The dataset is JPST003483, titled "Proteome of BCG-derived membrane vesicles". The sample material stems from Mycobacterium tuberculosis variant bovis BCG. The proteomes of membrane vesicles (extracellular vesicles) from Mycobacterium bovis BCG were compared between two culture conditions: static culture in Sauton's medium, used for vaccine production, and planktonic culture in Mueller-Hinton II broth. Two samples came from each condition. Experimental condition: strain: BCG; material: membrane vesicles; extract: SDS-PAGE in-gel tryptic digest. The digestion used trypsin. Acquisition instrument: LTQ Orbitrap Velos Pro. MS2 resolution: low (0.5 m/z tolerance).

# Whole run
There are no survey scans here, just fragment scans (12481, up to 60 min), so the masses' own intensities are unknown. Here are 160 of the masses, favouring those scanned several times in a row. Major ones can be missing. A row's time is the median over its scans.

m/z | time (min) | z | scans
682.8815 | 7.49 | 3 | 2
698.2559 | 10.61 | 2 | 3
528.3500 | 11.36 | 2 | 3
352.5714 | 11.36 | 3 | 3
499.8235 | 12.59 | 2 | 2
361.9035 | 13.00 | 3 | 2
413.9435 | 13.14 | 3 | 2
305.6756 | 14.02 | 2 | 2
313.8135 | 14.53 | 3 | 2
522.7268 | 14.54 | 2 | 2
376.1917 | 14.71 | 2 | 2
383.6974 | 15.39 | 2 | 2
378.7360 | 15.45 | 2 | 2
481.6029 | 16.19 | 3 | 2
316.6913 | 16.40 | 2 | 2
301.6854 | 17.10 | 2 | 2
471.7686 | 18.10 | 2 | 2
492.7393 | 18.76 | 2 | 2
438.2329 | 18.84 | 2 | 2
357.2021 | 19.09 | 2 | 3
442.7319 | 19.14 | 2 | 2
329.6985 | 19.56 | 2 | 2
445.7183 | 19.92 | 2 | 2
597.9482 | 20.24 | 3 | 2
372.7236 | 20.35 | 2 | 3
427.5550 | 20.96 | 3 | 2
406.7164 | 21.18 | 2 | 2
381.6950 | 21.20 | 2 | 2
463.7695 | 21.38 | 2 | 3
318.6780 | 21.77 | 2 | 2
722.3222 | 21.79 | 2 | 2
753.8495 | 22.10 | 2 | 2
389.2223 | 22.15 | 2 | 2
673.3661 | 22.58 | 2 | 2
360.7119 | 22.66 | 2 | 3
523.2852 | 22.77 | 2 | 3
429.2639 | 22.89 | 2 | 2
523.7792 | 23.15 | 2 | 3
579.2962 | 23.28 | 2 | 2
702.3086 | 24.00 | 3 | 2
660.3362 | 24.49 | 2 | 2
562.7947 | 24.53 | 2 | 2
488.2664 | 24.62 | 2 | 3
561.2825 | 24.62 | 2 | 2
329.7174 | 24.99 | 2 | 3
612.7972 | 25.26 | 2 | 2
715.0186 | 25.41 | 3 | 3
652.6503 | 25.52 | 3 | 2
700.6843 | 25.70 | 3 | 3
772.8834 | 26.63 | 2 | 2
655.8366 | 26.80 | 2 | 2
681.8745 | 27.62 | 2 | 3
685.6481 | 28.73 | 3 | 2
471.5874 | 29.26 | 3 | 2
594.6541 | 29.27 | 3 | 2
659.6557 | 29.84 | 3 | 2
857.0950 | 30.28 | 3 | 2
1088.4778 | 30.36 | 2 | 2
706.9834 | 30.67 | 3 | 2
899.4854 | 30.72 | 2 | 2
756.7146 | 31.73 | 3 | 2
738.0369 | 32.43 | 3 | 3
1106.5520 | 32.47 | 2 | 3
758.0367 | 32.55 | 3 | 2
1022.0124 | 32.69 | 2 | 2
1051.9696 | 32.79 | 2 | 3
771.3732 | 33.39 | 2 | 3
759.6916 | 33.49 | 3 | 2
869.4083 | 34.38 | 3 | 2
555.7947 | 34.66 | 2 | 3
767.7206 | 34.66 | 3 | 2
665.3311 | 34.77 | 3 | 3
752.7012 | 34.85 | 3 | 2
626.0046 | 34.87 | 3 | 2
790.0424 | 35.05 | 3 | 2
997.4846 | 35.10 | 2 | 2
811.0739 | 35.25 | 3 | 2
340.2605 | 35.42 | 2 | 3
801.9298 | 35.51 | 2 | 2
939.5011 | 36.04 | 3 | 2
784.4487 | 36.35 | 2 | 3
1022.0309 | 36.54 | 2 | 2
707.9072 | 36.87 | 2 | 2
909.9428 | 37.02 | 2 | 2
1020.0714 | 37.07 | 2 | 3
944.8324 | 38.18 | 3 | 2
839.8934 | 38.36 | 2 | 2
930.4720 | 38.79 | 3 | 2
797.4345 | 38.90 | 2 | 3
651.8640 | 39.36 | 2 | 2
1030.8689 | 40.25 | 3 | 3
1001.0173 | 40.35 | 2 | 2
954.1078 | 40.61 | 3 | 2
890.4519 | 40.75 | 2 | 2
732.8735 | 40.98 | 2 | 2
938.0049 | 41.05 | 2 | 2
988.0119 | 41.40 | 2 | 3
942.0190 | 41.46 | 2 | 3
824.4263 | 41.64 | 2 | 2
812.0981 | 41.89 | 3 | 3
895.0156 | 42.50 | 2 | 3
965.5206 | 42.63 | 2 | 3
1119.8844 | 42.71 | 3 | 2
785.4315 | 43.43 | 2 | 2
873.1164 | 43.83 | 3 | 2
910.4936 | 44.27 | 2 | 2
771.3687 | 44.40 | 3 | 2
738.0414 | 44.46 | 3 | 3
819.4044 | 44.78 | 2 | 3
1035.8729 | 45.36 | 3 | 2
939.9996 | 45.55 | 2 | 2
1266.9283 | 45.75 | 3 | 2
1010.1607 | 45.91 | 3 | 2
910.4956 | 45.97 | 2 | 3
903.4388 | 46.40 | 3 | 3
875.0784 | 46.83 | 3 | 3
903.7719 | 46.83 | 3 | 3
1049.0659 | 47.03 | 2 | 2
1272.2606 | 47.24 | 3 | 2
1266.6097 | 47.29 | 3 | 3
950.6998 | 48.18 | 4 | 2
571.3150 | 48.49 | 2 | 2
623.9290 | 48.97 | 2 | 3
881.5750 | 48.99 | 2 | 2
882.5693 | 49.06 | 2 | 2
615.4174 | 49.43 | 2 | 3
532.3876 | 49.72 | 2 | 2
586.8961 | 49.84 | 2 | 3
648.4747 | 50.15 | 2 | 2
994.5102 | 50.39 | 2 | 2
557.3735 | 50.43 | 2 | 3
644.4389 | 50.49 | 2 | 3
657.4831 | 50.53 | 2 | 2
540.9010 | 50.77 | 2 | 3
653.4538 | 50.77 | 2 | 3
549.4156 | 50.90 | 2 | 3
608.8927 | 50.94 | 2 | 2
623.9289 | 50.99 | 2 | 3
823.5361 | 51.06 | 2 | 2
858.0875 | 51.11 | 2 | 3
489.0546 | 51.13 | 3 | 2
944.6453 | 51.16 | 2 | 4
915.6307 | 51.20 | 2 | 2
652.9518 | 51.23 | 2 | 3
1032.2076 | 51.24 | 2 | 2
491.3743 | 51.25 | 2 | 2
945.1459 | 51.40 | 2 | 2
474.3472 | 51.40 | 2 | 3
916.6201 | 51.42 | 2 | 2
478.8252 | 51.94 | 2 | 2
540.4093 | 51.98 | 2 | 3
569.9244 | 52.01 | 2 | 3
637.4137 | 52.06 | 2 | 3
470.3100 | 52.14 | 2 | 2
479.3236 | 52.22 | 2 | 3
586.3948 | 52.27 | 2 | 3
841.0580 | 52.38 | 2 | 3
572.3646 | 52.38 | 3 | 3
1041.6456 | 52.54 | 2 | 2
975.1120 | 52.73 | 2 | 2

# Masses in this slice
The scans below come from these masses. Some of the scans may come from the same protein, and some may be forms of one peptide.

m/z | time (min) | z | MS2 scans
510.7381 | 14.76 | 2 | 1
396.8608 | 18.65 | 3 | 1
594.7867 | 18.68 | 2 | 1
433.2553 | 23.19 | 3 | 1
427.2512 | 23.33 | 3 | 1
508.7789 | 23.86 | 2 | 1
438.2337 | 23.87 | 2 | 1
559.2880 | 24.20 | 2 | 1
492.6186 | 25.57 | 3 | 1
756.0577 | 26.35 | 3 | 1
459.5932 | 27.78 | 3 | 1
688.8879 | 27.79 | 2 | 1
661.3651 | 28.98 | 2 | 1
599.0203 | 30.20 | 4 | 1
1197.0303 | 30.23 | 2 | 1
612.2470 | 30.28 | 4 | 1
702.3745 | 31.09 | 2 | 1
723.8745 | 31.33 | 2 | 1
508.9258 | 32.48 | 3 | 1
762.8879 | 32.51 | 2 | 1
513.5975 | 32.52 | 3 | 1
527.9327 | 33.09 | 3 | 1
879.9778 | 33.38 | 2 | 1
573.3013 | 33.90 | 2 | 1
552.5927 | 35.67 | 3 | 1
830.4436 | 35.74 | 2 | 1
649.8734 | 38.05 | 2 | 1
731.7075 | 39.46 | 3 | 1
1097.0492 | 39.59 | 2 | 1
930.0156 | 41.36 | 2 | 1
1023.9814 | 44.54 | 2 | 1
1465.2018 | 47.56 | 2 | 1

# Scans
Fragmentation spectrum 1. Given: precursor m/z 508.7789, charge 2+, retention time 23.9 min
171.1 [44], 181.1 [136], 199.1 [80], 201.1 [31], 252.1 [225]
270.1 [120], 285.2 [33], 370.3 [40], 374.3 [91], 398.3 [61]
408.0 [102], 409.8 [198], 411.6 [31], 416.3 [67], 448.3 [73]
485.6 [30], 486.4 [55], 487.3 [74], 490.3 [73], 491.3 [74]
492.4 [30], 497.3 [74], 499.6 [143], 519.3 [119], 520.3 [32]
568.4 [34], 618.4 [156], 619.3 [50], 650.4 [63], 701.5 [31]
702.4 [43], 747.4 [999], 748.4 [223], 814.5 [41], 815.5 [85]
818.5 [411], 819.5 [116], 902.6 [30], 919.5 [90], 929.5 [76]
Putative IDs:
1) PTAPYAAAVR: 99%
Labelled peaks: y4 416.3, y5 487.3, y6 650.4, y7 747.4, y7(2+) 374.3, y8 818.5, y8(2+) 409.8, y9 919.5, b2 199.1, b3 270.1, y4-H2O 398.3, y9-NH3 902.6, b2-H2O 181.1, b3-H2O 252.1, a2 171.1, a9 814.5, prec-H2O(2+) 499.6, y7 iso1 748.4, y8 iso1 819.5

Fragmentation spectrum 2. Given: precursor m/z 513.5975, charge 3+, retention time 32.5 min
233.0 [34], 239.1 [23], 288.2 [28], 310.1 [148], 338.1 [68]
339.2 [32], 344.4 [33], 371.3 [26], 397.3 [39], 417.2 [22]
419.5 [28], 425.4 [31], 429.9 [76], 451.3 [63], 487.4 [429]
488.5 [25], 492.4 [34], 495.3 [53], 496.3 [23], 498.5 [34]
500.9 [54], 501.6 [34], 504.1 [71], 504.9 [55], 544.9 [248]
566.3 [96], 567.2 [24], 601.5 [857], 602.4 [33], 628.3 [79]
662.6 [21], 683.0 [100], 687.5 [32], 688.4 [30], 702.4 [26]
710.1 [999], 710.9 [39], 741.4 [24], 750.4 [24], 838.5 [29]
Putative IDs:
1) C[+71.0371]YLDDRPIFLGR: 75%
2) none of these: 25%
Labelled peaks: y4 492.4, y6 702.4, y7(2+) 429.9, y8(2+) 487.4, y9(2+) 544.9, y10(2+) 601.5, b2 338.1, b3 451.3, b4 566.3, b6(2+) 419.5, a2 310.1, y11(2+) or b11(2+) 683.0, b4 iso1 567.2

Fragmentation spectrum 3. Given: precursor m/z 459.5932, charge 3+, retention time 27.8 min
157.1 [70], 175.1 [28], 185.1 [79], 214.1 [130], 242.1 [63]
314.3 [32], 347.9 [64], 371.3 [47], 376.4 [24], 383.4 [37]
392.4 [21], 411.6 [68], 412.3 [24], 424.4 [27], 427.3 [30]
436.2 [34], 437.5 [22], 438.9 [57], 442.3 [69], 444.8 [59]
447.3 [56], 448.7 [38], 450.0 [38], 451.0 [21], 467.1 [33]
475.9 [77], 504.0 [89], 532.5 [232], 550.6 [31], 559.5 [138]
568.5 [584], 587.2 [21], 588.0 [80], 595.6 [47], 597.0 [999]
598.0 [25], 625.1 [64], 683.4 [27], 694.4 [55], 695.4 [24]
Putative IDs:
1) [+57.0215]-ALELQAPSVVHR: 70%
2) none of these: 30%
Labelled peaks: y1 175.1, y5 597.0, y6 694.4, y6(2+) 347.9, y7(2+) 383.4, y8(2+) 447.3, y9(2+) 504.0, y10(2+) 568.5, y11(2+) 625.1, b2 242.1, b3 371.3, b6 683.4, y10-H2O(2+) 559.5, a2 214.1, y5 iso1 598.0, y6 iso1 695.4

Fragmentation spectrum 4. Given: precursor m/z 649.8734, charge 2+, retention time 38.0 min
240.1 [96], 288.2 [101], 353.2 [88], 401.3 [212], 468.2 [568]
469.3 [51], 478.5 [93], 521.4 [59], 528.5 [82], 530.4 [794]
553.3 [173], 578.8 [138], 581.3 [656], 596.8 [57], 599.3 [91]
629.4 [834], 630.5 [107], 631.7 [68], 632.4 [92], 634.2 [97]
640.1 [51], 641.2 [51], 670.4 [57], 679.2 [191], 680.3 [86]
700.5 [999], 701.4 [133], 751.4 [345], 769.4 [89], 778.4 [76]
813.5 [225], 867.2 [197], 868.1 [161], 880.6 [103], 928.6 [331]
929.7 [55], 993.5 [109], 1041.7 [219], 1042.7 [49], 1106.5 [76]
Putative IDs:
1) EQLDLAVELLR: 99%
Labelled peaks: y2 288.2, y3 401.3, y4 530.4, y5 629.4, y6 700.5, y7 813.5, y8 928.6, y9 1041.7, y9(2+) 521.4, b5 599.3, b6 670.4, b7 769.4, b2-H2O 240.1, b3-H2O 353.2, b4-H2O 468.2, b5-H2O 581.3, b7-H2O 751.4, b8-H2O 880.6, b9-H2O 993.5, b10-H2O 1106.5, y5 iso1 630.5, y6 iso1 701.4, y8 iso1 929.7, y9 iso1 1042.7

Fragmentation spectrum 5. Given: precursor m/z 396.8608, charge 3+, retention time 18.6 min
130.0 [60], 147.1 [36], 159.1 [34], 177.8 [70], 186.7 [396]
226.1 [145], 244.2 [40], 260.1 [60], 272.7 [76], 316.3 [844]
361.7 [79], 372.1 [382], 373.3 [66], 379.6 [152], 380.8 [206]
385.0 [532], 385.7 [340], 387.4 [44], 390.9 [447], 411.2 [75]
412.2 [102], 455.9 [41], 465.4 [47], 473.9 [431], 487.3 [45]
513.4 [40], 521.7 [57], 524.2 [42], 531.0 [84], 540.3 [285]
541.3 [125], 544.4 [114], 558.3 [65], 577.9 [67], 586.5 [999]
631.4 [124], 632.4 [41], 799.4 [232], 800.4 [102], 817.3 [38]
Putative IDs:
1) QNWESGDPKK: 99%
Labelled peaks: y1 147.1, y3 372.1, y3(2+) 186.7, y4 487.3, y4(2+) 244.2, y5 544.4, y5(2+) 272.7, y6 631.4, y6(2+) 316.3, y7(2+) 380.8, y8(2+) 473.9, y9(2+) 531.0, b4 558.3, b7 817.3, y1-NH3 130.0, b2-NH3 226.1, b3-H2O 411.2, b3-NH3 412.2, b4-H2O 540.3, b7-H2O 799.4, prec-H2O(3+) 390.9, imm. W 159.1, y3 iso1 373.3, y6 iso1 632.4, b7-H2O iso1 800.4

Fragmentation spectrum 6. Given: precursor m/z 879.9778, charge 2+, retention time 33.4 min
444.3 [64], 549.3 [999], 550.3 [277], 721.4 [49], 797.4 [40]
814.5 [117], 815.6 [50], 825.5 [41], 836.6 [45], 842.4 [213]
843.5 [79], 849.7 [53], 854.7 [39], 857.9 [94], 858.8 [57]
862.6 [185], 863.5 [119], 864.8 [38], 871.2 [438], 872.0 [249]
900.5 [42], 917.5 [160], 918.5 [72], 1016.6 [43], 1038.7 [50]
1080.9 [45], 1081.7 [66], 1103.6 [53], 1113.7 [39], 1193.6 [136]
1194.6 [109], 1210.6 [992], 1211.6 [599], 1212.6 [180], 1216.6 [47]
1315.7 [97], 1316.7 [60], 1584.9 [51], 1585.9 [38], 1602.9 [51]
Putative IDs:
1) RTGEVLSVPVGDGFLGR: 99%
Labelled peaks: y5 549.3, y7 721.4, y9 917.5, y10 1016.6, y11 1103.6, y12 1216.6, y13 1315.7, y16 1602.9, b4 444.3, b8 842.4, b10 1038.7, b12 1210.6, y9-NH3 900.5, b8-NH3 825.5, b12-NH3 1193.6, a8 814.5, prec-H2O(2+) 871.2, y5 iso1 550.3, b8 iso1 843.5, y9 iso1 918.5, b12-NH3 iso1 1194.6, b12 iso1 1211.6, y13 iso1 1316.7

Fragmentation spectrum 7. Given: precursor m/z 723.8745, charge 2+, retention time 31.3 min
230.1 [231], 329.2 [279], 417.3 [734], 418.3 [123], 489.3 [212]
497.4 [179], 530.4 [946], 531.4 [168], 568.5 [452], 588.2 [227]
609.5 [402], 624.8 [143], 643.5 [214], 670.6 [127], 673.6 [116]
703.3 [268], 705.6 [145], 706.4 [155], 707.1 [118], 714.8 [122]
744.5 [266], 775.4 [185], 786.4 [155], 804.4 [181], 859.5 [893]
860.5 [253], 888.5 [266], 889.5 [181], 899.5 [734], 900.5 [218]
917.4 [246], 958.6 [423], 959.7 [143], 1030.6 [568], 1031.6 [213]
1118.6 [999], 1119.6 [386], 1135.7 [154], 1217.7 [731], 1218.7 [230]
Putative IDs:
1) [+57.0215]-TAVC[+57.0215]VDTILNQR: 60%
2) none of these: 40%
Labelled peaks: y3 417.3, y4 530.4, y5 643.5, y6 744.5, y7 859.5, y8 958.6, y9 1118.6, y10 1217.7, y10(2+) 609.5, b2 230.1, b3 329.2, b4 489.3, b5 588.2, b6 703.3, b7 804.4, b8 917.4, b9 1030.6, b7-H2O 786.4, b8-H2O 899.5, prec-H2O(2+) 714.8, y3 iso1 418.3, y4 iso1 531.4, y7 iso1 860.5, b8-H2O iso1 900.5, y8 iso1 959.7, b9 iso1 1031.6, y9 iso1 1119.6, y10 iso1 1218.7

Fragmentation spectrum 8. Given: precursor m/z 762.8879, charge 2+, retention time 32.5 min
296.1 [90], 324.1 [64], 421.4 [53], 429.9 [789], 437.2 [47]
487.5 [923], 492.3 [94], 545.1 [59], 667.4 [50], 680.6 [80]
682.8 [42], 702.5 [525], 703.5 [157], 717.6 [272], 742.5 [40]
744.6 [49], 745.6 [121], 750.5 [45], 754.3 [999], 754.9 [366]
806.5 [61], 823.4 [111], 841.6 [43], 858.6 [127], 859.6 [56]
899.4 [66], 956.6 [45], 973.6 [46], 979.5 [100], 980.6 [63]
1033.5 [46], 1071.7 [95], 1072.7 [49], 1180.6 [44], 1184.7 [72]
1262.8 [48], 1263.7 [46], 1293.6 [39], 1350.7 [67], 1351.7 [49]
Putative IDs:
1) C[+57.0215]YLDDRPIFLGR: 99%
Labelled peaks: y4 492.3, y6 702.5, y7 858.6, y7(2+) 429.9, y8 973.6, y8(2+) 487.5, b2 324.1, b3 437.2, b5 667.4, b6 823.4, b8 1033.5, b9 1180.6, b10 1293.6, b11 1350.7, y7-NH3 841.6, y8-NH3 956.6, y9-NH3 1071.7, y10-NH3 1184.7, b6-NH3 806.5, a2 296.1, prec-H2O(2+) 754.3, y6 iso1 703.5, y7 iso1 859.6, y9-NH3 iso1 1072.7, b11 iso1 1351.7

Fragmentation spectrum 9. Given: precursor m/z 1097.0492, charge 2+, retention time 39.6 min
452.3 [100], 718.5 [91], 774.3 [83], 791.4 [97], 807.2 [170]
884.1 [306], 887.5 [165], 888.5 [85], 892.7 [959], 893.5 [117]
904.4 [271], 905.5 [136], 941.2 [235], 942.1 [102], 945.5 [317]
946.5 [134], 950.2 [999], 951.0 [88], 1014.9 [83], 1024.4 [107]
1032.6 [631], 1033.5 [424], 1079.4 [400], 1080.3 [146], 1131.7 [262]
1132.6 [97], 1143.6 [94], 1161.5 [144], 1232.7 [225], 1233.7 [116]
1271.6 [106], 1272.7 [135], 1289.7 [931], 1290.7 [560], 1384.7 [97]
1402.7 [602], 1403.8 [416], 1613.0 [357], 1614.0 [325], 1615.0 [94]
Putative IDs:
1) FFN[+0.9840]GNPILGTVSGGLEHFTGK: 85%
2) FFNGN[+0.9840]PILGTVSGGLEHFTGK: 10%
The peaks do not settle the modification site.
Labelled peaks (top candidate): y4 452.3, y6 718.5, y8 888.5, y9 945.5, y10 1032.6, y11 1131.7, y12 1232.7, y13 1289.7, y14 1402.7, y16 1613.0, y16(2+) 807.2, y18(2+) 892.7, y19(2+) 950.2, b7 791.4, b8 904.4, b11 1161.5, y13-H2O 1271.6, y14-H2O 1384.7, y19-H2O(2+) 941.2, b7-NH3 774.3, b8-NH3 887.5, b11-H2O 1143.6, b8 iso1 905.5, y9 iso1 946.5, y10 iso1 1033.5, y11 iso1 1132.6, y12 iso1 1233.7, y13 iso1 1290.7, y14 iso1 1403.8, y16 iso1 1614.0

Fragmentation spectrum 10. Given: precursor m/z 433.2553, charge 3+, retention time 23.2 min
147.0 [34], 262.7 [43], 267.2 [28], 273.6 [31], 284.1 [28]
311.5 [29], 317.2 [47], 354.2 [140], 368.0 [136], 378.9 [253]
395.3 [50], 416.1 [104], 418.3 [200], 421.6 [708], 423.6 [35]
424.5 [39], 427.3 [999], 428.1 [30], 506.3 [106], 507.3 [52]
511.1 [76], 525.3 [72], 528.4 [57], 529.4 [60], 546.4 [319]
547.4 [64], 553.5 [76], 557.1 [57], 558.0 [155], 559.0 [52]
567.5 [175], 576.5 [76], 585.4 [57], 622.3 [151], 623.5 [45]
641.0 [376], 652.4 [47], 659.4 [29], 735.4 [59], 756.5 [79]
Putative IDs:
1) QGVKEPLQTGIK: 99%
Labelled peaks: y1 147.0, y3 317.2, y4 418.3, y5 546.4, y6 659.4, y7 756.5, y7(2+) 378.9, y10(2+) 557.1, y11(2+) 585.4, y5-H2O 528.4, y5-NH3 529.4, b3-H2O 267.2, b4-H2O 395.3, b5-NH3 525.3, b6-NH3 622.3, b7-H2O(2+) 368.0, b11-H2O(2+) 567.5, prec-H2O(3+) 427.3, y5 iso1 547.4, b6-NH3 iso1 623.5

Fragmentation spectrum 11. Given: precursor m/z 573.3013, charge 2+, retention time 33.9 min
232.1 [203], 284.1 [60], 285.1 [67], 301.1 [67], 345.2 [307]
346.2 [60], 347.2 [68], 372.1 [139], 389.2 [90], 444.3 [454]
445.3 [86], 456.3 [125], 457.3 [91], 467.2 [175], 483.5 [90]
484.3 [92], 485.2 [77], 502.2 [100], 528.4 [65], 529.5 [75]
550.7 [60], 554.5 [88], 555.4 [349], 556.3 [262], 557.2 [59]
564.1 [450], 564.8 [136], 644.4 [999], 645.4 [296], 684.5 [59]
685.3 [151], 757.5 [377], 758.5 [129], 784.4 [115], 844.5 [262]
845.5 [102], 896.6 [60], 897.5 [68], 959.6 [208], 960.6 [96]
Putative IDs:
1) WN[+0.9840]SIAEVIGR: 90%
Labelled peaks: y2 232.1, y3 345.2, y4 444.3, y6 644.4, y7 757.5, y8 844.5, y9 959.6, b3 389.2, b4 502.2, b2-H2O 284.1, b2-NH3 285.1, b3-NH3 372.1, b4-H2O 484.3, b6-NH3 685.3, b7-NH3 784.4, b8-H2O 896.6, b8-NH3 897.5, prec-H2O(2+) 564.1, y4 iso1 445.3, y6 iso1 645.4, y7 iso1 758.5, y8 iso1 845.5, y9 iso1 960.6

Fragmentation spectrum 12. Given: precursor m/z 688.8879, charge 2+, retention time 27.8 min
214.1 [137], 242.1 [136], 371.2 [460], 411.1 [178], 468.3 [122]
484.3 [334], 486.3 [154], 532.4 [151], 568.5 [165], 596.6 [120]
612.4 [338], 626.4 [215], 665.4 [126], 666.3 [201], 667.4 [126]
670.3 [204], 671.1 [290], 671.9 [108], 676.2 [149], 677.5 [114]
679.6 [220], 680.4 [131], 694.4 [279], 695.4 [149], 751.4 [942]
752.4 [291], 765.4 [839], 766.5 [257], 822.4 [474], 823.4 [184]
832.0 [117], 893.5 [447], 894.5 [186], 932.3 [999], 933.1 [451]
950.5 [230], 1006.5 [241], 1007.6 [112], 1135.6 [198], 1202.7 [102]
Putative IDs:
1) [+57.0215]-ALELQAPSVVHR: 60%
2) none of these: 40%
Labelled peaks: y3 411.1, y6 694.4, y7 765.4, y8 893.5, y9 1006.5, y10 1135.6, y10(2+) 568.5, b2 242.1, b3 371.2, b4 484.3, b5 612.4, b11 1202.7, b6-H2O 665.4, b6-NH3 666.3, a2 214.1, y6 iso1 695.4, y7 iso1 766.5, y8 iso1 894.5, y9 iso1 1007.6

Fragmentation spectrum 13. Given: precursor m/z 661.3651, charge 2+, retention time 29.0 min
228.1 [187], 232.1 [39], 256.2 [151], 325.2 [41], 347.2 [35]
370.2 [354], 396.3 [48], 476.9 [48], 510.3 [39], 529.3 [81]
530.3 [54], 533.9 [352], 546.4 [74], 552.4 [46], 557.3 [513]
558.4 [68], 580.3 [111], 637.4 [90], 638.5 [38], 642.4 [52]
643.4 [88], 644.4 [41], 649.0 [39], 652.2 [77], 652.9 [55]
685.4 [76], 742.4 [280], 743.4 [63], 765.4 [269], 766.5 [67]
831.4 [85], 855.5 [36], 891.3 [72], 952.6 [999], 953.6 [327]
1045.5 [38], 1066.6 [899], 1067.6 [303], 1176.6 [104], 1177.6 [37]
Putative IDs:
1) [+57.0215]-VVNPLGQPIDGR: 70%
2) none of these: 30%
Labelled peaks: y2 232.1, y3 347.2, y5 557.3, y6 685.4, y7 742.4, y8 855.5, y9 952.6, y9(2+) 476.9, y10 1066.6, y10(2+) 533.9, b2 256.2, b3 370.2, b5 580.3, b6 637.4, b7 765.4, a2 228.1, a5 552.4, y5 iso1 558.4, b6 iso1 638.5, y7 iso1 743.4, b7 iso1 766.5, y9 iso1 953.6, y10 iso1 1067.6

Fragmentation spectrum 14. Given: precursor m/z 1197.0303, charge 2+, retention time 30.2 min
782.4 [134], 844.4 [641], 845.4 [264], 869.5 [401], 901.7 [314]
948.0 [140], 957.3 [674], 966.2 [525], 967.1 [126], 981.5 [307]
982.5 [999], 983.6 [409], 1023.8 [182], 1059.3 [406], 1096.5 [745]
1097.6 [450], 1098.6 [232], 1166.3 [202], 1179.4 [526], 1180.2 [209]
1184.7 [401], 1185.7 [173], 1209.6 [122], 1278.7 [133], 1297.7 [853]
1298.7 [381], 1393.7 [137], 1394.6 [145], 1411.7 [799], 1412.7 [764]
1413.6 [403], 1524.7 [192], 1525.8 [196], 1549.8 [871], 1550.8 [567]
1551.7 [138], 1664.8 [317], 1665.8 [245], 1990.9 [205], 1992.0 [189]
Putative IDs:
1) YLADEHDHDLSDLSTYDDIR: 99%
Labelled peaks: y6 782.4, y7 869.5, y8 982.5, y10 1184.7, y11 1297.7, y12 1412.7, y13 1549.8, y14 1664.8, y15(2+) 901.7, y16(2+) 966.2, y17(2+) 1023.8, y18(2+) 1059.3, b7 844.4, b8 981.5, b9 1096.5, b10 1209.6, b12 1411.7, b13 1524.7, b17 1990.9, b11-H2O 1278.7, b12-H2O 1393.7, y12-H2O or b12-NH3 1394.6, b7 iso1 845.4, y8 iso1 983.6, y10 iso1 1185.7, y11 iso1 1298.7, y12 iso1 1413.6, b13 iso1 1525.8, y13 iso1 1550.8, y14 iso1 1665.8, b17 iso1 1992.0

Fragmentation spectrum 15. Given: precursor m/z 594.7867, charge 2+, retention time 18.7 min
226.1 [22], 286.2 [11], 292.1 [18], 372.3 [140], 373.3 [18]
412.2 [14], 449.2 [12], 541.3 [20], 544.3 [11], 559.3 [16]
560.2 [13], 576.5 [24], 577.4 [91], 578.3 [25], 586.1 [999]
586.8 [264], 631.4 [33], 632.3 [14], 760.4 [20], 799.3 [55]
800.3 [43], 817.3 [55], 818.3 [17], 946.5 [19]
Same neutral mass as scan 5, at another charge and at about the same time. Shared peaks include scan 5's b7, y3 and y6.
Putative IDs:
1) QNWESGDPKK: 99%
Labelled peaks: y3 372.3, y6 631.4, y7 760.4, b7 817.3, b2-NH3 226.1, b3-NH3 412.2, b7-H2O 799.3, prec-H2O(2+) 586.1, prec-NH3(2+) 586.8, y3 iso1 373.3, y6 iso1 632.3, b7 iso1 818.3

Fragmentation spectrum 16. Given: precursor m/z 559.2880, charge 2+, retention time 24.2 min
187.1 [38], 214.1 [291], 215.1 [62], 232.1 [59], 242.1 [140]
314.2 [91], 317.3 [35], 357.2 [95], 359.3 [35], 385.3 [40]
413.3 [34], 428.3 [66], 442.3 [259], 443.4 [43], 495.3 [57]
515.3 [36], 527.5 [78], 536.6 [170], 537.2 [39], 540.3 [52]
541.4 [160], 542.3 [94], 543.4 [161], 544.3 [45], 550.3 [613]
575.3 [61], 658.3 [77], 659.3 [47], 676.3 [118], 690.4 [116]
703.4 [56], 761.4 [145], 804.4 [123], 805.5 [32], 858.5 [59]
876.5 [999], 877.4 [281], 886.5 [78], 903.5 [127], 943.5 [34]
Putative IDs:
1) [+57.0215]-AIDAM[+15.9949]TPIGR: 80%
2) none of these: 20%
Labelled peaks: y2 232.1, y4 442.3, y5 543.4, y6 690.4, y7 761.4, y8 876.5, y9(2+) 495.3, b2 242.1, b3 357.2, b4 428.3, b5 575.3, b6 676.3, b8 886.5, b9 943.5, b6-H2O 658.3, y2-H2O or a2 214.1, prec-H2O(2+) 550.3, y4 iso1 443.4, y5 iso1 544.3, y8 iso1 877.4

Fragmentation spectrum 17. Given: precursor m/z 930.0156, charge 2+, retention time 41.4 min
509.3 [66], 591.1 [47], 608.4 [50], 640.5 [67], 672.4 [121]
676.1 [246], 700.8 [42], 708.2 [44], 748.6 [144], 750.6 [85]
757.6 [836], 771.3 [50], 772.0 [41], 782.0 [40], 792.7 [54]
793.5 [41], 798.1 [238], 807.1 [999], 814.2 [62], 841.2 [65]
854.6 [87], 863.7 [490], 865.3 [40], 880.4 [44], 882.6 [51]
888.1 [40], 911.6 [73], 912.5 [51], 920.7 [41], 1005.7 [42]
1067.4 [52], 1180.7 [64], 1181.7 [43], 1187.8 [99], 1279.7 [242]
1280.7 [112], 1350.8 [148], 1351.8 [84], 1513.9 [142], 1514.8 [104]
Putative IDs:
1) ALETTRPLGQLVAYVLD: 99%
Labelled peaks: y4 509.3, y7 792.7, y11 1187.8, b6 672.4, b8 882.6, b11 1180.7, b12 1279.7, b12(2+) 640.5, b13 1350.8, b13(2+) 676.1, b14 1513.9, b14(2+) 757.6, b15(2+) 807.1, b16(2+) 863.7, b14-H2O(2+) 748.6, b15-H2O(2+) 798.1, a9 911.6, a8 or b16-H2O(2+) 854.6, b11 iso1 1181.7, b12 iso1 1280.7, b13 iso1 1351.8, b14 iso1 1514.8

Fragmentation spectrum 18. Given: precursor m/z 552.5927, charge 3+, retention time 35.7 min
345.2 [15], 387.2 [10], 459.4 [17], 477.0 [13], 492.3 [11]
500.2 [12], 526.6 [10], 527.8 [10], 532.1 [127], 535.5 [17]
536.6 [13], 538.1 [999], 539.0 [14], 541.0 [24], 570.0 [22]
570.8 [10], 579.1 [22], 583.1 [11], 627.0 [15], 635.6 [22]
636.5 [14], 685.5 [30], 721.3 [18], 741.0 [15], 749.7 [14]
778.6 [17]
Putative IDs: no confident match

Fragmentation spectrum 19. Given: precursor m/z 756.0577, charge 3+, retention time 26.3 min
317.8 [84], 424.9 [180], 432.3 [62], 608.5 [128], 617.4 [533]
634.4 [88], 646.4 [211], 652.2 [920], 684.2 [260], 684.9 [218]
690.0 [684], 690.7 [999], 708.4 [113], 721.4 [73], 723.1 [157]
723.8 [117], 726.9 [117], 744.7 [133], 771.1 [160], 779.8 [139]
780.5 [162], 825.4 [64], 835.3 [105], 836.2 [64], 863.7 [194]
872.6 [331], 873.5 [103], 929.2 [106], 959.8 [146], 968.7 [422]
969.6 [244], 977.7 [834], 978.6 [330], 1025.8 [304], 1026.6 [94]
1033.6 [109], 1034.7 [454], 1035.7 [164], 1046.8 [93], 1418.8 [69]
Putative IDs:
1) VVNPLGQPIDGRGDVDSDTRR: 99%
Labelled peaks: y3 432.3, y5 634.4, y5(2+) 317.8, y7(2+) 424.9, y11(2+) 617.4, y14(2+) 779.8, y16(2+) 872.6, y17(2+) 929.2, y18(2+) 977.7, y19(2+) 1034.7, y19(3+) 690.0, b7 708.4, b10 1033.6, b14 1418.8, b19(2+) 968.7, b20(2+) 1046.8, y11-H2O(2+) 608.5, y14-H2O(2+) 771.1, y16-H2O(2+) 863.7, b19-H2O(2+) 959.8, b13(2+) or y18(3+) 652.2

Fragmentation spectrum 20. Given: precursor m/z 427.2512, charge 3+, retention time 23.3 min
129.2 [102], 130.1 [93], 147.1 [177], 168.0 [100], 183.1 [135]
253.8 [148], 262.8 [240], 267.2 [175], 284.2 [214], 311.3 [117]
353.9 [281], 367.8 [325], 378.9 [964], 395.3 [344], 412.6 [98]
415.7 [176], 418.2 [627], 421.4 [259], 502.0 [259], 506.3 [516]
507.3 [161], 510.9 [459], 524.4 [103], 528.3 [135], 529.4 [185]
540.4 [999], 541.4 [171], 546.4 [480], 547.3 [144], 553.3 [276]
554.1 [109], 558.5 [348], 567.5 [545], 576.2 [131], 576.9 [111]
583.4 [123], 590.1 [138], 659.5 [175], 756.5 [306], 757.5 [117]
Against scan 10, this peptide measures about 18.01 Da lighter. Shared peaks include that scan's y1, y4, y5, y6, y7 and y7(2+).
Putative IDs:
1) QGVKE[-18.0106]PLQTGIK: 80%
2) none of these: 20%
Labelled peaks: y1 147.1, y4 418.2, y5 546.4, y6 659.5, y7 756.5, y7(2+) 378.9, b5 524.4, b5(2+) 262.8, b6(2+) 311.3, b7(2+) 367.8, b10(2+) 510.9, b11(2+) 567.5, y1-H2O 129.2, y5-H2O 528.3, y5-NH3 529.4, b2-H2O 168.0, b3-H2O 267.2, b4-H2O 395.3, b5-H2O 506.3, b10-H2O(2+) 502.0, b11-H2O(2+) 558.5, prec-H2O(3+) 421.4, y5 iso1 547.3, y7 iso1 757.5

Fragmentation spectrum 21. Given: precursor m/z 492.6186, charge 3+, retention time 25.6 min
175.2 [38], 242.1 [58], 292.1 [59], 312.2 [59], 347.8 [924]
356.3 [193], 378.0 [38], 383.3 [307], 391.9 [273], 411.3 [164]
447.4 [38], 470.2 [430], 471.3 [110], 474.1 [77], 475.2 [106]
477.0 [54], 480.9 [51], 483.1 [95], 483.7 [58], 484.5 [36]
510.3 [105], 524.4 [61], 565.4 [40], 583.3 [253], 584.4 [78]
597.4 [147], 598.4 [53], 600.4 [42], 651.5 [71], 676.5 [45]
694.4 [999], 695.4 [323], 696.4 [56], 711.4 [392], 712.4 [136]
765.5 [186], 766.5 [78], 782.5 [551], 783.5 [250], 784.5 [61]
Putative IDs:
1) RALELQAPSVVHR: 99%
Labelled peaks: y1 175.2, y2 312.2, y3 411.3, y4 510.3, y5 597.4, y6 694.4, y6(2+) 347.8, y7 765.5, y7(2+) 383.3, y8(2+) 447.4, b4 470.2, b6 711.4, b6(2+) 356.3, b7 782.5, b7(2+) 391.9, b9(2+) 483.7, y6-H2O 676.5, b5-H2O 565.4, b10-H2O(2+) 524.4, b9-H2O(2+) or b9-NH3(2+) 475.2, b5 or b11(2+) 583.3, b4 iso1 471.3, y5 iso1 598.4, y6 iso1 695.4, b6 iso1 712.4, y7 iso1 766.5, b7 iso1 783.5

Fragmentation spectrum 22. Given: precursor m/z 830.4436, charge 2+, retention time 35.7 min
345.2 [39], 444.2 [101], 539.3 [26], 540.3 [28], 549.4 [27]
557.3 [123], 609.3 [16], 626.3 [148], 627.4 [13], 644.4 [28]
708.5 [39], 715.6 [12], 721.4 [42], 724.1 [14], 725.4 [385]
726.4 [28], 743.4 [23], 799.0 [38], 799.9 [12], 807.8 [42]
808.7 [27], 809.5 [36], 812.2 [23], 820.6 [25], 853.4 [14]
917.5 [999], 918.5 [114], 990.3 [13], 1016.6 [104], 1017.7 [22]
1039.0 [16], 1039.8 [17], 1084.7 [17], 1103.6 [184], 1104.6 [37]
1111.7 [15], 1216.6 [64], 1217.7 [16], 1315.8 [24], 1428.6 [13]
Compared with scan 6, the neutral mass is about 99.07 Da lighter. Shared peaks include that scan's y5, y7, y9, y10, y11 and y12. Shifted by that mass: that scan's b8 to 743.4 (b7 here), b12 to 1111.7 (b11 here).
Putative IDs:
1) [+57.0215]-TGEVLSVPVGDGFLGR: 55%
2) TGE[+57.0215]VLSVPVGDGFLGR: 10%
3) none of these: 35%
The peaks do not settle the modification site.
Labelled peaks (top candidate): y5 549.4, y7 721.4, y8 820.6, y9 917.5, y10 1016.6, y11 1103.6, y12 1216.6, b4 444.2, b5 557.3, b6 644.4, b7 743.4, b11 1111.7, b5-H2O 539.3, b5-NH3 540.3, b6-H2O 626.3, b7-H2O 725.4, y9 iso1 918.5, y10 iso1 1017.7, y11 iso1 1104.6, y12 iso1 1217.7

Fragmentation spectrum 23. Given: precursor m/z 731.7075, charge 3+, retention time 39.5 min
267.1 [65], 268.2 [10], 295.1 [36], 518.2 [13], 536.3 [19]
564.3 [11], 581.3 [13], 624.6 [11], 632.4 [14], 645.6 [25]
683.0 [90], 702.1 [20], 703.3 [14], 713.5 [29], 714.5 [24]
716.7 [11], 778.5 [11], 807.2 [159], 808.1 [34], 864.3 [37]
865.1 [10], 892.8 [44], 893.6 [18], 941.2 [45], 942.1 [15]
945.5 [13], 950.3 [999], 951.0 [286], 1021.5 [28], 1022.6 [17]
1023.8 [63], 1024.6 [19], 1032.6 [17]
Same neutral mass as scan 9, in a different charge state and at about the same time. Recurring here: scan 9's y10, y16(2+), y18(2+) and y19(2+).
Putative IDs:
1) FFN[+0.9840]GNPILGTVSGGLEHFTGK: 70%
2) FFNGN[+0.9840]PILGTVSGGLEHFTGK: 15%
3) none of these: 15%
The peaks do not settle the modification site.
Labelled peaks (top candidate): y10 1032.6, y13(2+) 645.6, y16(2+) 807.2, y17(2+) 864.3, y18(2+) 892.8, y19(2+) 950.3, y20(2+) 1023.8, y20(3+) 683.0, b2 295.1, y19-H2O(2+) 941.2, a2 267.1

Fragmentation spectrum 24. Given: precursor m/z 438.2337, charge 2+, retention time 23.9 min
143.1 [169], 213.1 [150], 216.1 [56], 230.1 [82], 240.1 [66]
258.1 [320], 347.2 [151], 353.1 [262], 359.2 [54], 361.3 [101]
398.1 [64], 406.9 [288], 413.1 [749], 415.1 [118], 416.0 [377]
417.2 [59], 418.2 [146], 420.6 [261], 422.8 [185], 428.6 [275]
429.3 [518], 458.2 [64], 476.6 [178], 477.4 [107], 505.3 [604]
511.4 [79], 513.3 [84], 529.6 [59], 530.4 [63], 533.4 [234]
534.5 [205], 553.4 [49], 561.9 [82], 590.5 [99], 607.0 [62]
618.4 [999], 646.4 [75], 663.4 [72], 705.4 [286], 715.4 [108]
Putative IDs:
1) [+57.0215]-LSLSAGDR: 85%
2) none of these: 15%
Labelled peaks: y3 347.2, y4 418.2, y5 505.3, y6 618.4, y7 705.4, b2 258.1, b4 458.2, b2-H2O 240.1, b5-H2O 511.4, a1 143.1, a2 230.1, y7(2+) or b3-H2O 353.1, prec-H2O(2+) 429.3

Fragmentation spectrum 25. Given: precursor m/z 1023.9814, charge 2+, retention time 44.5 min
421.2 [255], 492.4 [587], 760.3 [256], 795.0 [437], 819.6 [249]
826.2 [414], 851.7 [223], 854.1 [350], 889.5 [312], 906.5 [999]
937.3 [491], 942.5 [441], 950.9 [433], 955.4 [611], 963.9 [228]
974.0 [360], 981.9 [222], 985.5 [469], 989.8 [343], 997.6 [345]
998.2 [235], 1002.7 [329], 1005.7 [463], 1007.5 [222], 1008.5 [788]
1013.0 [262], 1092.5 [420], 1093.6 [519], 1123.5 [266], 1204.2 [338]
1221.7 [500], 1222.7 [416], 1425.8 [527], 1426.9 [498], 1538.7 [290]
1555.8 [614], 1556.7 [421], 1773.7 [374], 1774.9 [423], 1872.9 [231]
Putative IDs:
1) DDDLYGFESVSDLVAFVR: 99%
Labelled peaks: y3 421.2, y4 492.4, y7 819.6, y8 906.5, y9 1005.7, y10 1092.5, y11 1221.7, y13 1425.8, y14(2+) 795.0, y15(2+) 851.7, b7 826.2, b8 955.4, b14 1555.8, b16 1773.7, b17 1872.9, b10-H2O 1123.5, b14-NH3 1538.7, y11 iso1 1222.7, y13 iso1 1426.9, b14 iso1 1556.7, b16 iso1 1774.9

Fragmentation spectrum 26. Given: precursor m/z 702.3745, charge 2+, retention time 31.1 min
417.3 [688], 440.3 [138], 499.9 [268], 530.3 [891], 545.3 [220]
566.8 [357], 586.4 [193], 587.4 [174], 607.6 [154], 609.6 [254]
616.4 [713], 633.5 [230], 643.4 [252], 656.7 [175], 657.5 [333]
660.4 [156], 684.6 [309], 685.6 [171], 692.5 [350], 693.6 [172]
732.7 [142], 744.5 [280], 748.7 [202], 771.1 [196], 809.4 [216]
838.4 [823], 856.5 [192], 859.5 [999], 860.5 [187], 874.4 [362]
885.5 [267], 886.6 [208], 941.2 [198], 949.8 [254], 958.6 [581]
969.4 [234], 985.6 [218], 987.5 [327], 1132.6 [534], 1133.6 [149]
Putative IDs:
1) TAVC[+71.0371]VDTILNQR: 90%
Labelled peaks: y3 417.3, y4 530.3, y5 643.4, y6 744.5, y7 859.5, y8 958.6, y9 1132.6, y9(2+) 566.8, y10(2+) 616.4, b5 545.3, b6 660.4, b8 874.4, b9 987.5, b8-H2O 856.5, y7 iso1 860.5, y9 iso1 1133.6

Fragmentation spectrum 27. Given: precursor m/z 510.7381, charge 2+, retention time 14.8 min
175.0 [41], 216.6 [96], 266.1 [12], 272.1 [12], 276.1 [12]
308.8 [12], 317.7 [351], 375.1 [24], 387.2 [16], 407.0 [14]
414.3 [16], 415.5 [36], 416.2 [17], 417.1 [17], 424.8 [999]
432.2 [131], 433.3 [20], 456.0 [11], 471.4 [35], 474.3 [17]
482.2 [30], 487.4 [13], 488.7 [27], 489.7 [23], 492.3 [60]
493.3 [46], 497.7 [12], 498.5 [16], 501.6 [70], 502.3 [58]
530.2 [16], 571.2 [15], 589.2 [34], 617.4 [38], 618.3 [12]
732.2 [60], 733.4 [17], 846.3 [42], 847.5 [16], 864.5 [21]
Relative to scan 19, this peptide measures about 1245.69 Da lighter. Shared peaks include scan 19's y3, y5(2+) and y7(2+).
Putative IDs:
1) GDVDSDTRR: 99%
Labelled peaks: y1 175.0, y3 432.2, y5(2+) 317.7, y6(2+) 375.1, y7(2+) 424.8, y8(2+) 482.2, b6 589.2, b8 846.3, y5-NH3 617.4, y6-NH3 732.2, y3 iso1 433.3, y5-NH3 iso1 618.3, y6-NH3 iso1 733.4, b8 iso1 847.5

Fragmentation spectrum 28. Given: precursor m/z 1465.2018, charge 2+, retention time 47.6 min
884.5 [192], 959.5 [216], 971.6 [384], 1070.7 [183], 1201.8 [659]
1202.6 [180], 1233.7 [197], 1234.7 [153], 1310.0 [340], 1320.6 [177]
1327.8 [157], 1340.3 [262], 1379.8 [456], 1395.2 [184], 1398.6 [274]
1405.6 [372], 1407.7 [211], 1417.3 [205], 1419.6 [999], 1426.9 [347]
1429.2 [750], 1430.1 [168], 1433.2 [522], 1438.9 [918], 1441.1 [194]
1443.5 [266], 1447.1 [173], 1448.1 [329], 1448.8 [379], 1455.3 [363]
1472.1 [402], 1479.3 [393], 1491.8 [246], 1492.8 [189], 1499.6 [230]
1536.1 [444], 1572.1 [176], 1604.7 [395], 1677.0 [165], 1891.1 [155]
Putative IDs:
1) AELTIPADDIQSAIEEYVSSFTADTSR: 90%
Labelled peaks: y8 884.5, y9 971.6, y10 1070.7, y11 1233.7, y13 1491.8, y14 1604.7, y17 1891.1, y22(2+) 1201.8, b14 1438.9, y11 iso1 1234.7, y13 iso1 1492.8

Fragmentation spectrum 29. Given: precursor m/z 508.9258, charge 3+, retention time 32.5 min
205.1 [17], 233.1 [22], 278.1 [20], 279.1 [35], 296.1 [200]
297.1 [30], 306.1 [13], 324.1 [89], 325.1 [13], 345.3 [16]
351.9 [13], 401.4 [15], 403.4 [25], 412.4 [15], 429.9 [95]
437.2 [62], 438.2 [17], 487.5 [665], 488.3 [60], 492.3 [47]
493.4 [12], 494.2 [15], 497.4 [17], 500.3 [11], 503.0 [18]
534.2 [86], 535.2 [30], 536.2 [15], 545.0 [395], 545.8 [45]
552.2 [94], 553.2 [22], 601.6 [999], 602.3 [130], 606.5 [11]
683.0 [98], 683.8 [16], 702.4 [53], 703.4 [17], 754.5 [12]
The same neutral mass as scan 8, at another charge and at about the same time. Shared peaks include scan 8's b2, b3, y4, y6, y7(2+) and y8(2+).
Putative IDs:
1) C[+57.0215]YLDDRPIFLGR: 99%
Labelled peaks: y4 492.3, y6 702.4, y7(2+) 429.9, y8(2+) 487.5, y9(2+) 545.0, y10(2+) 601.6, y11(2+) 683.0, b2 324.1, b3 437.2, b4 552.2, b4-H2O 534.2, b6-H2O(2+) 403.4, a2 296.1, b3 iso1 438.2, y4 iso1 493.4, b4-H2O iso1 535.2, b4 iso1 553.2, y6 iso1 703.4

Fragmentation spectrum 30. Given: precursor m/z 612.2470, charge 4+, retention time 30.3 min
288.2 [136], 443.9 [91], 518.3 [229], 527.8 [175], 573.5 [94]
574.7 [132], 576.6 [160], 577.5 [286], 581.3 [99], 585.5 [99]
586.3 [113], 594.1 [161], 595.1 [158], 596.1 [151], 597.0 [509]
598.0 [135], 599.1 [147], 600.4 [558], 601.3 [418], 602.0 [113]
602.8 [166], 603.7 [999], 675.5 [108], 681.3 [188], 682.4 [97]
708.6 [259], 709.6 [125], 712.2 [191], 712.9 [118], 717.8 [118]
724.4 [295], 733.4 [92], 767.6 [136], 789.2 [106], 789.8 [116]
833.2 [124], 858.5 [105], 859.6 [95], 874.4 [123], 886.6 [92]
Putative IDs: no peptide assigned

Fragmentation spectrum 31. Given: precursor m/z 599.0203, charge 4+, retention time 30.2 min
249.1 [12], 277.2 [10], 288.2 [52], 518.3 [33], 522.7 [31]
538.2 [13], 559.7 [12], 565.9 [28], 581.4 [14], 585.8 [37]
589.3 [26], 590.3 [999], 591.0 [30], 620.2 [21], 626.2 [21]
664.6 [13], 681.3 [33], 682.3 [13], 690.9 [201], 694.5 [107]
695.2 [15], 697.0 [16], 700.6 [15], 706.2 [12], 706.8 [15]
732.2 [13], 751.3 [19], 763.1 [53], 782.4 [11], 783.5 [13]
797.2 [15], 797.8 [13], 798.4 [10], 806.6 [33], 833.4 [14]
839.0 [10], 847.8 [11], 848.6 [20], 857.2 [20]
Putative IDs:
1) YLADEHDHDLSDLSTYDDIR: 90%
Labelled peaks: y2 288.2, y4 518.3, y5 681.3, b13(2+) 763.1, b14(2+) 806.6, b16(3+) 626.2, y5 iso1 682.3

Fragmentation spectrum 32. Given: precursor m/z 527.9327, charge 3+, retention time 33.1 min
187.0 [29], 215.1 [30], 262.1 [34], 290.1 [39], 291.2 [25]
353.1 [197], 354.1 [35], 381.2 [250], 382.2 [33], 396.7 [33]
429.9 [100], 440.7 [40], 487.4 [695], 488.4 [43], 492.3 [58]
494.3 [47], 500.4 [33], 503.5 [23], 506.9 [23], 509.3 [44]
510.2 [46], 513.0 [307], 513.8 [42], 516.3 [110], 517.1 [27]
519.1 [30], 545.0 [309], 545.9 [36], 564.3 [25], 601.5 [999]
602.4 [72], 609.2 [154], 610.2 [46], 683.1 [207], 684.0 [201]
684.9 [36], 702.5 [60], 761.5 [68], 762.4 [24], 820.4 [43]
Relative to scan 8, the neutral mass is about 57.02 Da heavier. Recurring here: scan 8's y4, y6, y7(2+) and y8(2+). Shifted by that mass: that scan's b2 to 381.2, b3 to 494.3.
Putative IDs:
1) [+57.0215]-C[+57.0215]YLDDRPIFLGR: 90%
Labelled peaks: y4 492.3, y6 702.5, y7(2+) 429.9, y8(2+) 487.4, y9(2+) 545.0, y10(2+) 601.5, y11(2+) 683.1, b2 381.2, b3 494.3, b4 609.2, b6(2+) 440.7, y2-NH3 215.1, a2 353.1, b2 iso1 382.2, b4 iso1 610.2

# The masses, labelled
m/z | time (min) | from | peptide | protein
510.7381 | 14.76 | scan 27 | GDVDSDTRR | atpA
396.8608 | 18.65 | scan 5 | QNWESGDPKK | atpA
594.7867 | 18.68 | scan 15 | QNWESGDPKK | atpA
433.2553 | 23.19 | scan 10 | QGVKEPLQTGIK | atpA
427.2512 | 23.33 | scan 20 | QGVKE[-18.0106]PLQTGIK (uncertain) | atpA, if the peptide is right
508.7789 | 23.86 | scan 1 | PTAPYAAAVR | Primosomal protein (A0A655I790)
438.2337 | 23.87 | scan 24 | [+57.0215]-LSLSAGDR | Primosomal protein (A0A655I790)
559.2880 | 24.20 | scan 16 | [+57.0215]-AIDAM[+15.9949]TPIGR (uncertain) | atpA, if the peptide is right
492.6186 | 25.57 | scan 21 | RALELQAPSVVHR | atpA
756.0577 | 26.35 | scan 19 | VVNPLGQPIDGRGDVDSDTRR | atpA
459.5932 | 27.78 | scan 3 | [+57.0215]-ALELQAPSVVHR (uncertain) | atpA, if the peptide is right
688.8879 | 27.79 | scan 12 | [+57.0215]-ALELQAPSVVHR (uncertain) | atpA, if the peptide is right
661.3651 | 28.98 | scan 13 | [+57.0215]-VVNPLGQPIDGR (uncertain) | atpA, if the peptide is right
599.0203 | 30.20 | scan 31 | YLADEHDHDLSDLSTYDDIR | Primosomal protein (A0A655I790)
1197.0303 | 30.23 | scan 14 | YLADEHDHDLSDLSTYDDIR | Primosomal protein (A0A655I790)
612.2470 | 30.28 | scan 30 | no label | -
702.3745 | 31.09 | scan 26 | TAVC[+71.0371]VDTILNQR | atpA
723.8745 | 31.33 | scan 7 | [+57.0215]-TAVC[+57.0215]VDTILNQR (uncertain) | atpA, if the peptide is right
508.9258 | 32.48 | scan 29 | C[+57.0215]YLDDRPIFLGR | Primosomal protein (A0A655I790)
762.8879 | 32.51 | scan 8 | C[+57.0215]YLDDRPIFLGR | Primosomal protein (A0A655I790)
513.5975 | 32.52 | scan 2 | C[+71.0371]YLDDRPIFLGR (uncertain) | Primosomal protein (A0A655I790), if the peptide is right
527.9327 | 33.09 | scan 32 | [+57.0215]-C[+57.0215]YLDDRPIFLGR | Primosomal protein (A0A655I790)
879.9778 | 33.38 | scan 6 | RTGEVLSVPVGDGFLGR | atpA
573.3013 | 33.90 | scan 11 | WN[+0.9840]SIAEVIGR | Primosomal protein (A0A655I790)
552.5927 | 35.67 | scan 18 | no label | -
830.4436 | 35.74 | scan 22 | [+57.0215]-TGEVLSVPVGDGFLGR (uncertain) | atpA, if the peptide is right
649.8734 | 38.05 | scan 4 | EQLDLAVELLR | Primosomal protein (A0A655I790)
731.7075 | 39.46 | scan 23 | FFN[+0.9840]GNPILGTVSGGLEHFTGK (site uncertain) | Primosomal protein (A0A655I790)
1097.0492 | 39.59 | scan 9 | FFN[+0.9840]GNPILGTVSGGLEHFTGK (site uncertain) | Primosomal protein (A0A655I790)
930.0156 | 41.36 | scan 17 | ALETTRPLGQLVAYVLD | Primosomal protein (A0A655I790)
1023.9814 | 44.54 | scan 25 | DDDLYGFESVSDLVAFVR | Primosomal protein (A0A655I790)
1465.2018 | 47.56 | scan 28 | AELTIPADDIQSAIEEYVSSFTADTSR | atpA

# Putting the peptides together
- Scans 1, 4, 8, 9, 11, 14, 17, 23, 24, 25, 29, 31 and 32: 9 peptides of Primosomal protein (ERS007679_02161, A0A655I790). These scans cover residues 10-17, 39-56, 131-151, 157-166, 265-276, 292-311, 348-358, 372-388 and 395-404 of its 459 residues. Scan 2 may belong here too.
- Scans 5, 6, 10, 15, 19, 21, 26, 27 and 28: 8 peptides of ATP synthase subunit alpha (atpA, P9WPU7). These scans cover residues 2-28, 93-154 and 179-200 of its 549 residues. Scans 3, 7, 12, 13, 16, 20 and 22 may belong here too.